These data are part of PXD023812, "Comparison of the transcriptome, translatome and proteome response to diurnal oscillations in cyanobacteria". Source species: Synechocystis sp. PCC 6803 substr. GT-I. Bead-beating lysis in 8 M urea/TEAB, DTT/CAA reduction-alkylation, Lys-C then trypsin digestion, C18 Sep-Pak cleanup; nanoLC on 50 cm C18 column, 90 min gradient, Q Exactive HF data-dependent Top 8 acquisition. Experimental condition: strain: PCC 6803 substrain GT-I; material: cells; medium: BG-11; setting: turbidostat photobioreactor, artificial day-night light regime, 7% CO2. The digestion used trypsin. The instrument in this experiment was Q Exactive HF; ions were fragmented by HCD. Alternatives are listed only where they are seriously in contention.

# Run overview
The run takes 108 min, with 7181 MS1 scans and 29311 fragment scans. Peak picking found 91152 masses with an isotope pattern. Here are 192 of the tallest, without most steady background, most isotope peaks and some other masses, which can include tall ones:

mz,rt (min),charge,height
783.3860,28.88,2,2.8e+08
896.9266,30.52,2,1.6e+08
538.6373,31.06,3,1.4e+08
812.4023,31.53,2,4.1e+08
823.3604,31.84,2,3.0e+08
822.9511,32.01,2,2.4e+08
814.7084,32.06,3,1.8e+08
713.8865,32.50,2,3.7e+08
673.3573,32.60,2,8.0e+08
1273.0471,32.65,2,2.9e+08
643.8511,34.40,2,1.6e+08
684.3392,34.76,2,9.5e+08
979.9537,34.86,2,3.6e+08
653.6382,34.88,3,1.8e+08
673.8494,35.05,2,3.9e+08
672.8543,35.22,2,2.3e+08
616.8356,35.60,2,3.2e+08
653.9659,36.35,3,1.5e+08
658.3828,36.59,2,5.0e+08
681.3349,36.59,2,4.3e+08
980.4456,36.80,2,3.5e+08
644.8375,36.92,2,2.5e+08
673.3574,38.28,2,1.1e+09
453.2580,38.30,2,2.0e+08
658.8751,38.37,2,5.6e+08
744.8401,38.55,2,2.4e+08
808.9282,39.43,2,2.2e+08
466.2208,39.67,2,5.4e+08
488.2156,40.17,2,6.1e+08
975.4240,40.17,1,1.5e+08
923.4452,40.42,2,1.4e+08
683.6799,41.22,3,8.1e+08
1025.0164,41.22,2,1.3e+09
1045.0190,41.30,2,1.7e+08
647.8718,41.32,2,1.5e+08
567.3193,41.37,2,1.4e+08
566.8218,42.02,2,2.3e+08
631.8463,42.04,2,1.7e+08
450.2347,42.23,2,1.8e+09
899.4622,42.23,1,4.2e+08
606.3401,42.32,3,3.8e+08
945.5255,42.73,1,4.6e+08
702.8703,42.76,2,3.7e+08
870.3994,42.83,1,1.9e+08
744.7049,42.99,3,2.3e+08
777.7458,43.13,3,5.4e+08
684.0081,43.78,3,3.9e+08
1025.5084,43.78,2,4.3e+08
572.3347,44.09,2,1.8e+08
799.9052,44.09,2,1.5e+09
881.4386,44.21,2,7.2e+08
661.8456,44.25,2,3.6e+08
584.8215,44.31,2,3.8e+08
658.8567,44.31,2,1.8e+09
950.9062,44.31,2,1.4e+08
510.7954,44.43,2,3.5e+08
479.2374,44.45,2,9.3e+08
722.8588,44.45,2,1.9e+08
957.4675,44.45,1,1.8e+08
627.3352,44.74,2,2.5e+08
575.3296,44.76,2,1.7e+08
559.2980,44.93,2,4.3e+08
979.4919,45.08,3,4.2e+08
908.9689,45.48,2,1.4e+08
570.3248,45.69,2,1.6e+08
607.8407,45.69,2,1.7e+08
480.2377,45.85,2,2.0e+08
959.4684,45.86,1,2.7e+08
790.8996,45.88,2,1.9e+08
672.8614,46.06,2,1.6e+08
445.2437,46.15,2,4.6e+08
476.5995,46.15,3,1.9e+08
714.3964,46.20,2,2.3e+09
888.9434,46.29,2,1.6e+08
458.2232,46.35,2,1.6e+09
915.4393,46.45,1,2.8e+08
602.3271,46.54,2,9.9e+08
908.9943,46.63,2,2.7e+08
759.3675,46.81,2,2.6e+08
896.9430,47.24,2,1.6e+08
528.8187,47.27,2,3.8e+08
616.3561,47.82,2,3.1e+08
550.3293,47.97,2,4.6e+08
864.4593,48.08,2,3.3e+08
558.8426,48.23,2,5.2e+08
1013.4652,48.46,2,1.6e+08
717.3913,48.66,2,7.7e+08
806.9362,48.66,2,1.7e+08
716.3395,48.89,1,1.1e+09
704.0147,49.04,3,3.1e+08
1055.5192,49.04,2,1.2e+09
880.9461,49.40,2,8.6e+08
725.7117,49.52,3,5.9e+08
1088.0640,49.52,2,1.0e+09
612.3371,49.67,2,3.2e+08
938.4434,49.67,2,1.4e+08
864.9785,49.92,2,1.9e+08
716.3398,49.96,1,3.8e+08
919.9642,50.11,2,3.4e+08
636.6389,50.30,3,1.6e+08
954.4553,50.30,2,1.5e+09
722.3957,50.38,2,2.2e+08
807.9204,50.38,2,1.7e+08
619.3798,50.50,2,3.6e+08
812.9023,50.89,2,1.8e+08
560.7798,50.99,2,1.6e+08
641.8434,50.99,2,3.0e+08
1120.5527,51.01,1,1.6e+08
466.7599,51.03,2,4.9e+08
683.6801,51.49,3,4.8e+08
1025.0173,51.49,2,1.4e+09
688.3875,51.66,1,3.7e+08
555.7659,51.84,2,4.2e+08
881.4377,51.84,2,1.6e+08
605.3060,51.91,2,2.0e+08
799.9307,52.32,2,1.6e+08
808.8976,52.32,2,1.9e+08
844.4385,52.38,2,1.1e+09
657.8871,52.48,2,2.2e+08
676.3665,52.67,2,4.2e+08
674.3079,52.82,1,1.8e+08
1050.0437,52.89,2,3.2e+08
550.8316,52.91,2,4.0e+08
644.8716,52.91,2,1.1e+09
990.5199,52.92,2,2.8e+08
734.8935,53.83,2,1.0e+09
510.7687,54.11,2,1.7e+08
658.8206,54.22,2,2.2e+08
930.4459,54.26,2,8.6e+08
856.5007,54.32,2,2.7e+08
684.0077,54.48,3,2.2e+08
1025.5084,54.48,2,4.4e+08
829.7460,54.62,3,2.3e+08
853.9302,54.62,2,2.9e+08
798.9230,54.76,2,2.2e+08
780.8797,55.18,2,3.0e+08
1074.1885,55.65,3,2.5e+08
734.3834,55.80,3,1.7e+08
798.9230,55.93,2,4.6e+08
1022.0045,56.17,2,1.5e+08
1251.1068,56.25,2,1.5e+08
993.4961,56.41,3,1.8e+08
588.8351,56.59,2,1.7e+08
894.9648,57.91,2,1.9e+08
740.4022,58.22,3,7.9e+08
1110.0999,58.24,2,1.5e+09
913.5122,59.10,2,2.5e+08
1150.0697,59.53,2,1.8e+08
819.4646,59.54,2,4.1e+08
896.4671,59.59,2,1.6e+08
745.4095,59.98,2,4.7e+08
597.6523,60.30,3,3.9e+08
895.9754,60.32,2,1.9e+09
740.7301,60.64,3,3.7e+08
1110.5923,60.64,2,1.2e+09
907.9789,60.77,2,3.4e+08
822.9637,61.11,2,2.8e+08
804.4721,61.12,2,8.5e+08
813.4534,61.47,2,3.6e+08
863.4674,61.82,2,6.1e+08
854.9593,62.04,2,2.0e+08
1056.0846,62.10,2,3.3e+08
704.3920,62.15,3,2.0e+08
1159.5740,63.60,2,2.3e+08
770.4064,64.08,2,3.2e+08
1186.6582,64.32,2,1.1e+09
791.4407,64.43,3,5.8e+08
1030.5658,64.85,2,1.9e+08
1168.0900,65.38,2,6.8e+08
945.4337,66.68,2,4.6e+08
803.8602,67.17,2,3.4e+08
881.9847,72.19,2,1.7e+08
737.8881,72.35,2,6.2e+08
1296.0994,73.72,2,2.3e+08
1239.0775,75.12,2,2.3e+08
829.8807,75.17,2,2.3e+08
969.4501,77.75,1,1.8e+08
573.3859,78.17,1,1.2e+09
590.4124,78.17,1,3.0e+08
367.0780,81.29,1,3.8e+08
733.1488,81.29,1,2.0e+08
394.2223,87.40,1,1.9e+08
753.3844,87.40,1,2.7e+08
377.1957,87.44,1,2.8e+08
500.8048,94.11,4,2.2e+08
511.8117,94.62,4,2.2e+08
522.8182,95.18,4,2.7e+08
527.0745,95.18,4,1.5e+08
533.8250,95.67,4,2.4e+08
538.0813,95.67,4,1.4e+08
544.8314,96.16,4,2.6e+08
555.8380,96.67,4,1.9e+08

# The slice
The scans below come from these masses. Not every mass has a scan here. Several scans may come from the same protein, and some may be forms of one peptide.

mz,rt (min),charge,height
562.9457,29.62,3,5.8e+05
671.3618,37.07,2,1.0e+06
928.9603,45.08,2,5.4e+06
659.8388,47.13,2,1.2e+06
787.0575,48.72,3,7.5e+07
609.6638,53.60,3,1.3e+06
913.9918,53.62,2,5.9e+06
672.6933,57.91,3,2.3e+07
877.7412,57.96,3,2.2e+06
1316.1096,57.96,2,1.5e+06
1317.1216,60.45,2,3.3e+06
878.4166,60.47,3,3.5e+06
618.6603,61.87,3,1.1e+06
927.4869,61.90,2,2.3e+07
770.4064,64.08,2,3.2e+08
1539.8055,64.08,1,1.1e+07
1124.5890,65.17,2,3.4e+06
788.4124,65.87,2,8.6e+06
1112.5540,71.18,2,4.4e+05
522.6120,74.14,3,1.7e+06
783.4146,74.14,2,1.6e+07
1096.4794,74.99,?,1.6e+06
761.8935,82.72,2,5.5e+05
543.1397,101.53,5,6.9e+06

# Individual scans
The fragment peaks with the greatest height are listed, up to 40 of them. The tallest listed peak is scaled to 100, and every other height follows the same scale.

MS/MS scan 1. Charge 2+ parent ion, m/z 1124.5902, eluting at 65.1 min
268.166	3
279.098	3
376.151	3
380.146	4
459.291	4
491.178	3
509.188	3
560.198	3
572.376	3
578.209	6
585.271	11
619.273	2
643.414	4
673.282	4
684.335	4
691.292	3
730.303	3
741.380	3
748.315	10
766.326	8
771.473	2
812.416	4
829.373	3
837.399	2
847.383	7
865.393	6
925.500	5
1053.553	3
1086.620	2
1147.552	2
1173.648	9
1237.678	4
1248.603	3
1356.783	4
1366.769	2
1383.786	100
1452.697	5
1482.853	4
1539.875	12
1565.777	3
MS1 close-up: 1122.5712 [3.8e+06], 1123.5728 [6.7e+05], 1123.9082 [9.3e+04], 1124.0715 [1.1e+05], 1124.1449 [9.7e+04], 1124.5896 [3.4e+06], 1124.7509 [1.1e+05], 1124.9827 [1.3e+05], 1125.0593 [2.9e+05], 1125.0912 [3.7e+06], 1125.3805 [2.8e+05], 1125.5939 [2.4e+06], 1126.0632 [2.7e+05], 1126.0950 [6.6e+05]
Fragment ions: none made
What it could be: no peptide assigned

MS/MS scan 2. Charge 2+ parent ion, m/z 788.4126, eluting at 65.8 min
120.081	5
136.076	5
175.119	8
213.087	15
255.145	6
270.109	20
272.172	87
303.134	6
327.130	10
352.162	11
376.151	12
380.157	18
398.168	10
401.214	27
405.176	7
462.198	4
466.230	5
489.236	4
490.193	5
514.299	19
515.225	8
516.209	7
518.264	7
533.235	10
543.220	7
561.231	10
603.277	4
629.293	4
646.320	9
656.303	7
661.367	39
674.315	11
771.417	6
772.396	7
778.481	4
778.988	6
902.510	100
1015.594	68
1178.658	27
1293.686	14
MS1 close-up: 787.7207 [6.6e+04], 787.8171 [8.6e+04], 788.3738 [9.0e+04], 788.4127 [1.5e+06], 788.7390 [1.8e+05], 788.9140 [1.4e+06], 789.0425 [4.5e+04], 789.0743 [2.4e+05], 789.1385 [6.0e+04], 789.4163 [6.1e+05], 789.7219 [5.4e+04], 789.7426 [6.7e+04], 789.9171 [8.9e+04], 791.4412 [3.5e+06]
Fragment ions: Imm-F 120.081, Imm-Y 136.076, y1 175.119, int. PD 213.087, y2-NH3 255.145, int. GPD 270.109, y2 272.172, int. GGPD 327.130, int. PDY 376.151, b5-H2O 380.157, b5 398.168, y3 401.214, int. PDYL 489.236, y4 514.299, int. QFLE 518.264, a6 533.235, b6-H2O 543.220, b6 561.231, a7 646.320, b7-H2O 656.303, y5 661.367, b7 674.315, y6-H2O 771.417, y6-NH3 772.396, y7 902.510, y8 1015.594, y9 1178.658, y10 1293.686
What it could be:
1. AGGPDYLLQFLEPR - 99%
Source protein: L-glutamate gamma-semialdehyde dehydrogenase (putA, P74275)

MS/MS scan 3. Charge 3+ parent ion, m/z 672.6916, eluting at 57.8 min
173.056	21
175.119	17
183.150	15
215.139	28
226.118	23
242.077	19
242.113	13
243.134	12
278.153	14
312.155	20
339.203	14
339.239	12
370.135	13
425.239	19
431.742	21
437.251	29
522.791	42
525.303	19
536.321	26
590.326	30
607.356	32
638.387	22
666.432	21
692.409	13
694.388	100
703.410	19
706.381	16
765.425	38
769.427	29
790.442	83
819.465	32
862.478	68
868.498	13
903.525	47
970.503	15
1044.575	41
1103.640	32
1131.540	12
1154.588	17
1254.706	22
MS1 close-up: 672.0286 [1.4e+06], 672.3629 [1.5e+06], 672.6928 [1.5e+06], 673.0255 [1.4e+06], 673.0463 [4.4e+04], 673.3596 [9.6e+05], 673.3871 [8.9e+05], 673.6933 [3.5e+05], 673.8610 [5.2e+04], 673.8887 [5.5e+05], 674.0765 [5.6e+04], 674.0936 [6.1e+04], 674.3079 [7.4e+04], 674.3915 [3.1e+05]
Fragment ions: int. GD 173.056, y1 175.119, b3 242.113, int. PGLA 339.203, y8++ 431.742, y3 437.251, b6 525.303, y4 536.321, y5-NH3 590.326, y5 607.356, b7 638.387, y6 694.388, y7 765.425, b8 769.427, y8 862.478, b9 868.498, y11-NH3 1131.540, b12 1154.588
What it could be:
1. SPGLAVLMVGDNPASAVYVR - 99%
Source protein: Bifunctional protein FolD (folD, Q55626)
Probably mixed in: ELSLLSLSQLSR, charge 2, m/z 673.39; its peaks: b2 243.134, y6 703.410, y7 790.442, y8 903.525, y10 1103.640

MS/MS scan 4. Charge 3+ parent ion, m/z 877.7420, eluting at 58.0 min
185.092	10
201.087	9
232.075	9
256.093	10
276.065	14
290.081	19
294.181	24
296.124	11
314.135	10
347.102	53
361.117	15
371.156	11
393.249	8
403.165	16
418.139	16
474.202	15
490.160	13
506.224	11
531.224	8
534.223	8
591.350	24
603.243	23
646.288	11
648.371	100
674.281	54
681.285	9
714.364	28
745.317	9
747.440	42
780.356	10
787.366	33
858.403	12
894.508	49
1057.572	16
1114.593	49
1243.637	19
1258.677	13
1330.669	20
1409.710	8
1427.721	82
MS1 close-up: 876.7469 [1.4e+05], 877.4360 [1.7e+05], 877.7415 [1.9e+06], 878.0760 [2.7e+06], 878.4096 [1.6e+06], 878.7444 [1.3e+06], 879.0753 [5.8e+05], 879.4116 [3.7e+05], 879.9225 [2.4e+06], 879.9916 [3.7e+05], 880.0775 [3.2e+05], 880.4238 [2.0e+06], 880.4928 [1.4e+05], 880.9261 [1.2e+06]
Fragment ions: int. PS 185.092, b2 201.087, int. AC(+57.02) 232.075, int. C(+57.02)D 276.065, int. EC(+57.02) 290.081, y2 294.181, int. PSE-H2O 296.124, int. PSE 314.135, int. AC(+57.02)D 347.102, b3 361.117, int. DAPS 371.156, y3 393.249, int. C(+57.02)EL 403.165, int. AC(+57.02)DA 418.139, int. C(+57.02)ELA 474.202, b4 490.160, int. PSEGY 534.223, y5 591.350, b5 603.243, a6 646.288, y6 648.371, b6 674.281, int. PSEGYF 681.285, y13++ 714.364, y7 747.440, b7 787.366, b8 858.403, y8 894.508, y9 1057.572, y10 1114.593, y11 1243.637, y12 1330.669, y13-H2O 1409.710, y13 1427.721
What it could be:
1. AEC(+57.02)ELAIAC(+57.02)DAPSEGYFVGPTVFK - 99%
Source protein: L-glutamate gamma-semialdehyde dehydrogenase (putA, P74275)

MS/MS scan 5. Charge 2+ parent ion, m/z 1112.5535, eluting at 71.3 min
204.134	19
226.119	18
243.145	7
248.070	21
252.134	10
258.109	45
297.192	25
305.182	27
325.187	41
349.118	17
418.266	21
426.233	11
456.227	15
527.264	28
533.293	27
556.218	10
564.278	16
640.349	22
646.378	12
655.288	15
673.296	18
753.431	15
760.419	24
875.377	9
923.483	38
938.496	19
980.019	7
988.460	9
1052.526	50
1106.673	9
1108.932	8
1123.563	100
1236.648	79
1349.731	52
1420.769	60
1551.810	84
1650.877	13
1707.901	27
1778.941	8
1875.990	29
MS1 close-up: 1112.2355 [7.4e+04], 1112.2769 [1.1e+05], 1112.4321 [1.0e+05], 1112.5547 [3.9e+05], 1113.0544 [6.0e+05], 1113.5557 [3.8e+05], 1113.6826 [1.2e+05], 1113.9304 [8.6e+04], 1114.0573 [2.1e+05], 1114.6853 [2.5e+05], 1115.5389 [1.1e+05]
Fragment ions: y2 204.134, int. PAG 226.119, b2 248.070, y3 305.182, int. PAGV 325.187, b3 349.118, y4 418.266, int. PAGVM 456.227, int. PAGVMA 527.264, y5 533.293, b6-H2O 556.218, y6 646.378, b7-H2O 655.288, b7 673.296, y7 760.419, b9 875.377, y8 923.483, y18++ 938.496, y19-H2O++ 980.019, b10 988.460, y9 1052.526, y10 1123.563, y11 1236.648, y12 1349.731, y13 1420.769, y14 1551.810, y15 1650.877, y16 1707.901, y17 1778.941, y18 1875.990
What it could be:
1. SC(+57.02)TPAGVMALLAEYNLDLTGK - 99%
Source protein: Bifunctional protein FolD (folD, Q55626)

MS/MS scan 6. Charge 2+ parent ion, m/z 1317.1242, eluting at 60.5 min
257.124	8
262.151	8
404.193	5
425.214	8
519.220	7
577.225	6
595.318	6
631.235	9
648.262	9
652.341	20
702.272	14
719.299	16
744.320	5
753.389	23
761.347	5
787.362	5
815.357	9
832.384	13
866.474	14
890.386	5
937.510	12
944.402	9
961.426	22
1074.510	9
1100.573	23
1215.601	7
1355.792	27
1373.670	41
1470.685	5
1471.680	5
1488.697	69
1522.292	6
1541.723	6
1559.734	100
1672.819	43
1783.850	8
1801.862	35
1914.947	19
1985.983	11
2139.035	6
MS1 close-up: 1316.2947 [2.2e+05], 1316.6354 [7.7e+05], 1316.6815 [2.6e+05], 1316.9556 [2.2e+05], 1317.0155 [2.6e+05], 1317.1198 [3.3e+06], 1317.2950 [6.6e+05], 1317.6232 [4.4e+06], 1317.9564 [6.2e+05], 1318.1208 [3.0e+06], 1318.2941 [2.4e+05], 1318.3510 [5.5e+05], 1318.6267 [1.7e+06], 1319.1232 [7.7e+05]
Fragment ions: b3 257.124, y2 262.151, b4 404.193, y3 425.214, b5 519.220, y5 595.318, b6-NH3 631.235, b6 648.262, y6 652.341, b7-NH3 702.272, b7 719.299, y7 753.389, b8-NH3 815.357, b8 832.384, y8 866.474, y9 937.510, b9-NH3 944.402, b9 961.426, b10 1074.510, y10 1100.573, y11 1215.601, y13 1373.670, y14-H2O 1470.685, y14-NH3 1471.680, y14 1488.697, y15-H2O 1541.723, y15 1559.734, y16 1672.819, y17-H2O 1783.850, y17 1801.862, y18 1914.947, y19 1985.983
What it could be:
1. AANFDEALEIAN(+0.98)GTDYALTGGLYSR - 99%
Source protein: L-glutamate gamma-semialdehyde dehydrogenase (putA, P74275)

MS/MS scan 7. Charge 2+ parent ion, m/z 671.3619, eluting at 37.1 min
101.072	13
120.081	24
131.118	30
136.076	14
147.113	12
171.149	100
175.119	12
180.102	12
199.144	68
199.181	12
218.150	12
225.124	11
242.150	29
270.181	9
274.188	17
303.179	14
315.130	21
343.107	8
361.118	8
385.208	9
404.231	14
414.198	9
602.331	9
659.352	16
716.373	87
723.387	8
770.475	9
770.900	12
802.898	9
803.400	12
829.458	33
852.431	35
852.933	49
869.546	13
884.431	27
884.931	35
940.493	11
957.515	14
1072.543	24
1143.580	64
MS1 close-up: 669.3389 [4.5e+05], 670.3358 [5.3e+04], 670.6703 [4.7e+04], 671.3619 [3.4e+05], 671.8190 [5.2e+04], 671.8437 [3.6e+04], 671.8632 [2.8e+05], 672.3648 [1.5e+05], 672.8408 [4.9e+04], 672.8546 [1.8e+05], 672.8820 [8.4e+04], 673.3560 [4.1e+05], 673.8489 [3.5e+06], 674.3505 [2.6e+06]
Fragment ions: Imm-Q 101.072, y1 147.113, a2 171.149, b2 199.144, y2 218.150, int. QI 242.150, b3 270.181, int. ADQ 315.130, b4 385.208, y3 404.231, int. VADQ 414.198, y5 602.331, y6 659.352, y7 716.373, y8 829.458, y9-NH3 940.493, y9 957.515, y10 1072.543, y11 1143.580
What it could be:
1. VVADQIGGPTWAK - 99%
Source protein: dTDP-4-dehydrorhamnose reductase (rfbD, P72621)

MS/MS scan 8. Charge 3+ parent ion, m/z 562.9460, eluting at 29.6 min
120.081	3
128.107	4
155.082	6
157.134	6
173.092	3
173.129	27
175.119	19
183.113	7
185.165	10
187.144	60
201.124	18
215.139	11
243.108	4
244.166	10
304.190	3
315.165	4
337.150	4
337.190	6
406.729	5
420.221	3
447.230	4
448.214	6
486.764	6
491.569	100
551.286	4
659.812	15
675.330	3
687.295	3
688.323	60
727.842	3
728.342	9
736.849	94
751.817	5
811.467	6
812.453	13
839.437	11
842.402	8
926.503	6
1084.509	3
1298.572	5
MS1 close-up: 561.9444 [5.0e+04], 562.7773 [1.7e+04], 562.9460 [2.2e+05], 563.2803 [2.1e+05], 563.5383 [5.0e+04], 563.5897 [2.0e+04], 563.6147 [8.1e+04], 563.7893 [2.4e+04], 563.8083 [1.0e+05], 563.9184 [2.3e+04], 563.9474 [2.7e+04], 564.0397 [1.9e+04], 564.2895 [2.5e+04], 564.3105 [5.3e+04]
Fragment ions: int. PG 155.082, y1 175.119, a2 187.144, b2 215.139, y5++ 337.190, y8++ 486.764, y13+++ 491.569, y9++ 551.286, y11++ 659.812, y12++ 688.323, y13-H2O++ 727.842, y13-NH3++ 728.342, y13++ 736.849
What it could be:
1. TIPGGC(+57.02)EGIENRLDR - 99%
Source protein: Sll1350 protein (sll1350, P73524)

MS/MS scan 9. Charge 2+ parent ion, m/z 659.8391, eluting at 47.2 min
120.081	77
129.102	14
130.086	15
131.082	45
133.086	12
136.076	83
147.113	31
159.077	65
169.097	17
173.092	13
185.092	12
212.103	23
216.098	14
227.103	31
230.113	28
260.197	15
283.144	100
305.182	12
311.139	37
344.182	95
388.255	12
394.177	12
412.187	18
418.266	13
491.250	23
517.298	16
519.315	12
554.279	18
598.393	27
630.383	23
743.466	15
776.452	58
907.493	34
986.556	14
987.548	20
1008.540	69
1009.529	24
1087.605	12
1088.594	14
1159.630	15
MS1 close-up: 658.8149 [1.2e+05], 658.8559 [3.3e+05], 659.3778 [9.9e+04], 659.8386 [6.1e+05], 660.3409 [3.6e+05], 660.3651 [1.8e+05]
Fragment ions: Imm-F 120.081, y1-H2O 129.102, y1-NH3 130.086, int. GT-CO 131.082, Imm-Y 136.076, y1 147.113, int. GT 159.077, a2 283.144, y3 305.182, b2 311.139, b3-H2O 394.177, b3 412.187, y4 418.266, y5 519.315, y8 776.452, y9 907.493, y10 1008.540
What it could be:
1. FYTMGSLTLGTK - 99%
Source protein: Slr1613 protein (slr1613, P72891)

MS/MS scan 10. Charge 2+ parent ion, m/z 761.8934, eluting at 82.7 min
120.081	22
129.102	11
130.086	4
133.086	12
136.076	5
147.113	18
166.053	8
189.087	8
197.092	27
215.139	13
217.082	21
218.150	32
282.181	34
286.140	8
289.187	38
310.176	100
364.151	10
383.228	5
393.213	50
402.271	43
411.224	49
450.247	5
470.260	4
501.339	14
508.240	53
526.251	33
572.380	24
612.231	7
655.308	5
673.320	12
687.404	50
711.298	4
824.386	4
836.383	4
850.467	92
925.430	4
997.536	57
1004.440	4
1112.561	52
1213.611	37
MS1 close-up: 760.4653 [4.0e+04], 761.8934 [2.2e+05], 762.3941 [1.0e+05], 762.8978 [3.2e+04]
Fragment ions: Imm-F 120.081, y1-H2O 129.102, y1-NH3 130.086, Imm-Y 136.076, y1 147.113, int. TD-CO 189.087, b2 197.092, int. LT 215.139, int. TD 217.082, y2 218.150, a3 282.181, int. DAV 286.140, y3 289.187, b3 310.176, int. TDF 364.151, a4 383.228, b4-H2O 393.213, y4 402.271, b4 411.224, y5 501.339, b5-H2O 508.240, b5 526.251, y6 572.380, b6-H2O 655.308, b6 673.320, y7 687.404, b7 836.383, y8 850.467, y9 997.536, b9-H2O 1004.440, y10 1112.561, y11 1213.611
What it could be:
1. VN(-17.03)LTDFYDAVLAAK - 75%
Source protein: Sll0359 protein (sll0359, P74426), if the peptide is right

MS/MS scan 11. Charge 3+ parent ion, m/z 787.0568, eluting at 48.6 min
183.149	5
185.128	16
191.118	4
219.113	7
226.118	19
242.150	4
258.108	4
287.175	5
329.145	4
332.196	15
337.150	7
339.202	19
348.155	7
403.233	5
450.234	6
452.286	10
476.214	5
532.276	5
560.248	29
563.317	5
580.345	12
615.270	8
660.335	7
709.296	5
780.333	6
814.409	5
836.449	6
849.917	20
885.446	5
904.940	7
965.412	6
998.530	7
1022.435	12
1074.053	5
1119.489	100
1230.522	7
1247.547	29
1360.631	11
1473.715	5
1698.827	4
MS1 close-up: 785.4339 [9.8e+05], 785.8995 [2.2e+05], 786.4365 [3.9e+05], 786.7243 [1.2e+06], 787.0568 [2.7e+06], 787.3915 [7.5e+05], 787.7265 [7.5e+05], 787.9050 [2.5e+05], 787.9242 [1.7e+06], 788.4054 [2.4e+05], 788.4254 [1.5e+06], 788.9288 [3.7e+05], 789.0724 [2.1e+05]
Fragment ions: y14 1473.715, b16 1698.827
What it could be:
1. LEWVASISSGGSTYYPDSVKGR - 40%

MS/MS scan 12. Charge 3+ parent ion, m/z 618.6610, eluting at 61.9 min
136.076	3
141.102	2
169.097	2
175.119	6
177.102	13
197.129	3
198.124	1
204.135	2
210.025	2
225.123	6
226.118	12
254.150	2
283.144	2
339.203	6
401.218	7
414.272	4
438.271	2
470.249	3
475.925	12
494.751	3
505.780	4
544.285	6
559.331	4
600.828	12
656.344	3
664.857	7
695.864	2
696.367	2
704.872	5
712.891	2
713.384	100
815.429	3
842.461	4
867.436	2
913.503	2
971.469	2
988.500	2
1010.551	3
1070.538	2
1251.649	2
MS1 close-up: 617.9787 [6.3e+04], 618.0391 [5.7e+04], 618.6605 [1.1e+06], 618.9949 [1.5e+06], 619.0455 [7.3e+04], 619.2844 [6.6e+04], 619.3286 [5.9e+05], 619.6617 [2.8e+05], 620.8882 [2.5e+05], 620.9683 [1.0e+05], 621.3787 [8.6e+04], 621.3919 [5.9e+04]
Fragment ions: Imm-Y 136.076, y2 204.135, a2 283.144, y4 414.272, y10++ 505.780, y8 842.461, y9 913.503, y10 1010.551
What it could be:
1. YFFSVSLPAGEIEPLGK - 90%
Source protein: Slr1266 protein (slr1266, P74179)

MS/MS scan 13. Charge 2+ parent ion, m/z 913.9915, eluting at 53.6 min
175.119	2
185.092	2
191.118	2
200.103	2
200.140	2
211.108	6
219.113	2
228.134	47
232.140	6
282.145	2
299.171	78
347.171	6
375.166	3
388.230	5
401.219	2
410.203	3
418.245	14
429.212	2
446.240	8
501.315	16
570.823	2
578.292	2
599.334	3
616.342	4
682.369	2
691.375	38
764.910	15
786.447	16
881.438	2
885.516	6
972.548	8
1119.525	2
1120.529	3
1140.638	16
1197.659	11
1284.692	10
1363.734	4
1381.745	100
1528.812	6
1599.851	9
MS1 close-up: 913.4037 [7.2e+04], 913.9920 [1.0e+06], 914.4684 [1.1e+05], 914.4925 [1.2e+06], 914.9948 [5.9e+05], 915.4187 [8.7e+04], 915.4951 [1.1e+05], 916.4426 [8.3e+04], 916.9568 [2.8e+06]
Fragment ions: y1 175.119, int. PS 185.092, int. AF-CO 191.118, int. QA 200.103, a2 200.140, b2-NH3 211.108, int. AF 219.113, b2 228.134, y2 232.140, b3-NH3 282.145, b3 299.171, int. QAF 347.171, y4 388.230, int. PSGPA 410.203, a4 418.245, b4-NH3 429.212, b4 446.240, y5 501.315, y12++ 570.823, y13++ 599.334, y6 616.342, y15-H2O++ 682.369, y15++ 691.375, y16++ 764.910, y8 786.447, y9 885.516, y10 972.548, y12 1140.638, y13 1197.659, y14 1284.692, y15-H2O 1363.734, y15 1381.745, y16 1528.812, y17 1599.851
What it could be:
1. VQAFPSGPASVGLDLGVGR - 99%
Source protein: Slr1266 protein (slr1266, P74179)

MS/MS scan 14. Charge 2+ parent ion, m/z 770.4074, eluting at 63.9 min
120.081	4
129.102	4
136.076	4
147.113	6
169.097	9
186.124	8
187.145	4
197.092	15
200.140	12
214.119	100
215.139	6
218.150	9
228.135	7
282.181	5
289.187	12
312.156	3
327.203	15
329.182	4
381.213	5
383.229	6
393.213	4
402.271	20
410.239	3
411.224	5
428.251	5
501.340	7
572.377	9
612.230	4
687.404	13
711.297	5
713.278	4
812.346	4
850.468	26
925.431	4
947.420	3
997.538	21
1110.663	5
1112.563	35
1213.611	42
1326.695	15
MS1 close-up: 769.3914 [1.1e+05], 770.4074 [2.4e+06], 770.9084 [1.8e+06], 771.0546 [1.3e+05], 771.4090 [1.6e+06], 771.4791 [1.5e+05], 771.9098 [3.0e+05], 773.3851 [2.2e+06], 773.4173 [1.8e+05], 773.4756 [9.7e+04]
Fragment ions: Imm-F 120.081, y1-H2O 129.102, Imm-Y 136.076, y1 147.113, a2 186.124, int. LT-CO 187.145, b2-NH3 197.092, y2-H2O 200.140, b2 214.119, int. LT 215.139, y2 218.150, int. NL 228.135, y3 289.187, b3 327.203, int. NLT 329.182, y4 402.271, b4-H2O 410.239, b4-NH3 411.224, b4 428.251, y5 501.340, y6 572.377, y7 687.404, y8 850.468, y9 997.538, y10 1112.563, y11 1213.611, y12 1326.695
What it could be:
1. VNLTDFYDAVLAAK - 99%
Source protein: Sll0359 protein (sll0359, P74426)

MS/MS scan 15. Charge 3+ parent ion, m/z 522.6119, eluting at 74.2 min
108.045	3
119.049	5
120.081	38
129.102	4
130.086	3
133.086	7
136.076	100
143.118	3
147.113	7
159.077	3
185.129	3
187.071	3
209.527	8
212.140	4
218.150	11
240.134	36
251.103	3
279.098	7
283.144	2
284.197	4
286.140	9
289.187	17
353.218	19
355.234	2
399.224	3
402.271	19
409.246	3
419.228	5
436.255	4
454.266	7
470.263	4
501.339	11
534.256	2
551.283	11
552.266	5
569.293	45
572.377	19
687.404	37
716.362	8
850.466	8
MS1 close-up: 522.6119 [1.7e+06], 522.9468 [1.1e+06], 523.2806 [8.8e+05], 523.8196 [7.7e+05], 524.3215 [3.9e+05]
Relative to scan 14, this peptide measures about 26.01 Da heavier. The peaks in common include that scan's y1, y2, y3, y4, y5, y6, y7 and y8. Moved by the same mass: scan 14's b2 to 240.134, b3 to 353.218, b4 to 454.266.
Fragment ions: Imm-F 120.081, y1-H2O 129.102, y1-NH3 130.086, Imm-Y 136.076, y1 147.113, int. DA-CO 159.077, int. LA 185.129, int. DA 187.071, a2 212.140, y2 218.150, b2 240.134, int. YD-CO 251.103, int. YD 279.098, int. AVL 284.197, int. DAV 286.140, y3 289.187, b3 353.218, int. AVLA 355.234, int. DAVL 399.224, y4 402.271, b4-H2O 436.255, b4 454.266, y5 501.339, b5-H2O 551.283, b5-NH3 552.266, b5 569.293, y6 572.377, y7 687.404, b6 716.362, y8 850.466
What it could be:
1. (+26.02)-VNLTDFYDAVLAAK - 90%
Source protein: Sll0359 protein (sll0359, P74426)

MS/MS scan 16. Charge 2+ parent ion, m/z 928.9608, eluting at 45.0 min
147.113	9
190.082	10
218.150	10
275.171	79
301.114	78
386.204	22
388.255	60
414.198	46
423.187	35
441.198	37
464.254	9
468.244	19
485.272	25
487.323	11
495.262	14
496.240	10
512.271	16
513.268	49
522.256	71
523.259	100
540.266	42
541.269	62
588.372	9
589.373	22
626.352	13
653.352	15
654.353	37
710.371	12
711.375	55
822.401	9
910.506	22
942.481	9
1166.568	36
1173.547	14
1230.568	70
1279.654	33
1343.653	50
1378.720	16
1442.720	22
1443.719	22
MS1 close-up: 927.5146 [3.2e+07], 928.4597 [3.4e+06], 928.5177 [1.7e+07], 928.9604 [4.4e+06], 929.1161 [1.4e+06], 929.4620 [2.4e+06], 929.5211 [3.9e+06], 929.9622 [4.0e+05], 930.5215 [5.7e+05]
Fragment ions: y1 147.113, b3 301.114, a4 386.204, b4 414.198, y4 464.254, a5 485.272, b5-H2O 495.262, b5-NH3 496.240, b5 513.268, b6 626.352, y7 822.401, y11-CH4SO 1166.568, y10 1173.547, y11 1230.568, y12-CH4SO 1279.654, y12 1343.653, y13-CH4SO 1378.720, y13 1442.720, y13 13C 1443.719
What it could be:
1. N(+0.98)GQIVIGSTYTQEM(+15.99)GLK isolated at M+1 - 80%
2. NGQ(+0.98)IVIGSTYTQEM(+15.99)GLK isolated at M+1 - 5%
Source protein: Sll0359 protein (sll0359, P74426)

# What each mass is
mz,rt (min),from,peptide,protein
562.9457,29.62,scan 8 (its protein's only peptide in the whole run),TIPGGC(+57.02)EGIENRLDR,Sll1350 protein (P73524) (rests on one peptide)
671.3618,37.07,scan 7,VVADQIGGPTWAK,rfbD
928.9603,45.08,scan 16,N(+0.98)GQIVIGSTYTQEM(+15.99)GLK isolated at M+1 (uncertain),Sll0359 protein (P74426)
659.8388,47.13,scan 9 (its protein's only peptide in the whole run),FYTMGSLTLGTK,Slr1613 protein (P72891) (rests on one peptide)
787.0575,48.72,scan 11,LEWVASISSGGSTYYPDSVKGR (only a guess),-
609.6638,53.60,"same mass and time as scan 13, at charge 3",VQAFPSGPASVGLDLGVGR,Slr1266 protein (P74179)
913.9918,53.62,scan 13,VQAFPSGPASVGLDLGVGR,Slr1266 protein (P74179)
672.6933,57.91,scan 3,SPGLAVLMVGDNPASAVYVR,folD
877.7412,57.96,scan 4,AEC(+57.02)ELAIAC(+57.02)DAPSEGYFVGPTVFK,putA
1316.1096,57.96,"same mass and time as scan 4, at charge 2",AEC(+57.02)ELAIAC(+57.02)DAPSEGYFVGPTVFK,putA
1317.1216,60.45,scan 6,AANFDEALEIAN(+0.98)GTDYALTGGLYSR,putA
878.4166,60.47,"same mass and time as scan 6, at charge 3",AANFDEALEIAN(+0.98)GTDYALTGGLYSR,putA
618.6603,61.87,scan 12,YFFSVSLPAGEIEPLGK,Slr1266 protein (P74179)
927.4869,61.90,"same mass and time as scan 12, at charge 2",YFFSVSLPAGEIEPLGK,Slr1266 protein (P74179)
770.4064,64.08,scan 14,VNLTDFYDAVLAAK,Sll0359 protein (P74426)
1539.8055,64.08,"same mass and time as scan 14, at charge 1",VNLTDFYDAVLAAK,Sll0359 protein (P74426)
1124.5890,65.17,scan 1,not assigned,-
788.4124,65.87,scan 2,AGGPDYLLQFLEPR,putA
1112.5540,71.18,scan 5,SC(+57.02)TPAGVMALLAEYNLDLTGK,folD
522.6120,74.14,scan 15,(+26.02)-VNLTDFYDAVLAAK,Sll0359 protein (P74426)
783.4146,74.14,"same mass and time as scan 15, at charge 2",(+26.02)-VNLTDFYDAVLAAK,Sll0359 protein (P74426)
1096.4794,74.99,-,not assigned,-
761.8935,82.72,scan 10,VN(-17.03)LTDFYDAVLAAK (uncertain),"Sll0359 protein (P74426), if the peptide is right"
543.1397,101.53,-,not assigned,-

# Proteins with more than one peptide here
- Scans 2, 4 and 6: 3 peptides of L-glutamate gamma-semialdehyde dehydrogenase (putA, P74275). These scans cover residues 843-866, 889-913 and 958-971 of its 990 residues.
- Scans 3 and 5: 2 peptides of Bifunctional protein FolD (folD, Q55626). These scans cover residues 38-57 and 145-165 of its 294 residues.
- Scans 12 and 13: 2 peptides of Slr1266 protein (slr1266, P74179). These scans cover residues 63-79 and 160-178 of its 185 residues.
- Scans 14, 15 and 16: 2 peptides of Sll0359 protein (sll0359, P74426). These scans cover residues 72-85 and 111-127 of its 155 residues. Scan 10 may belong here too.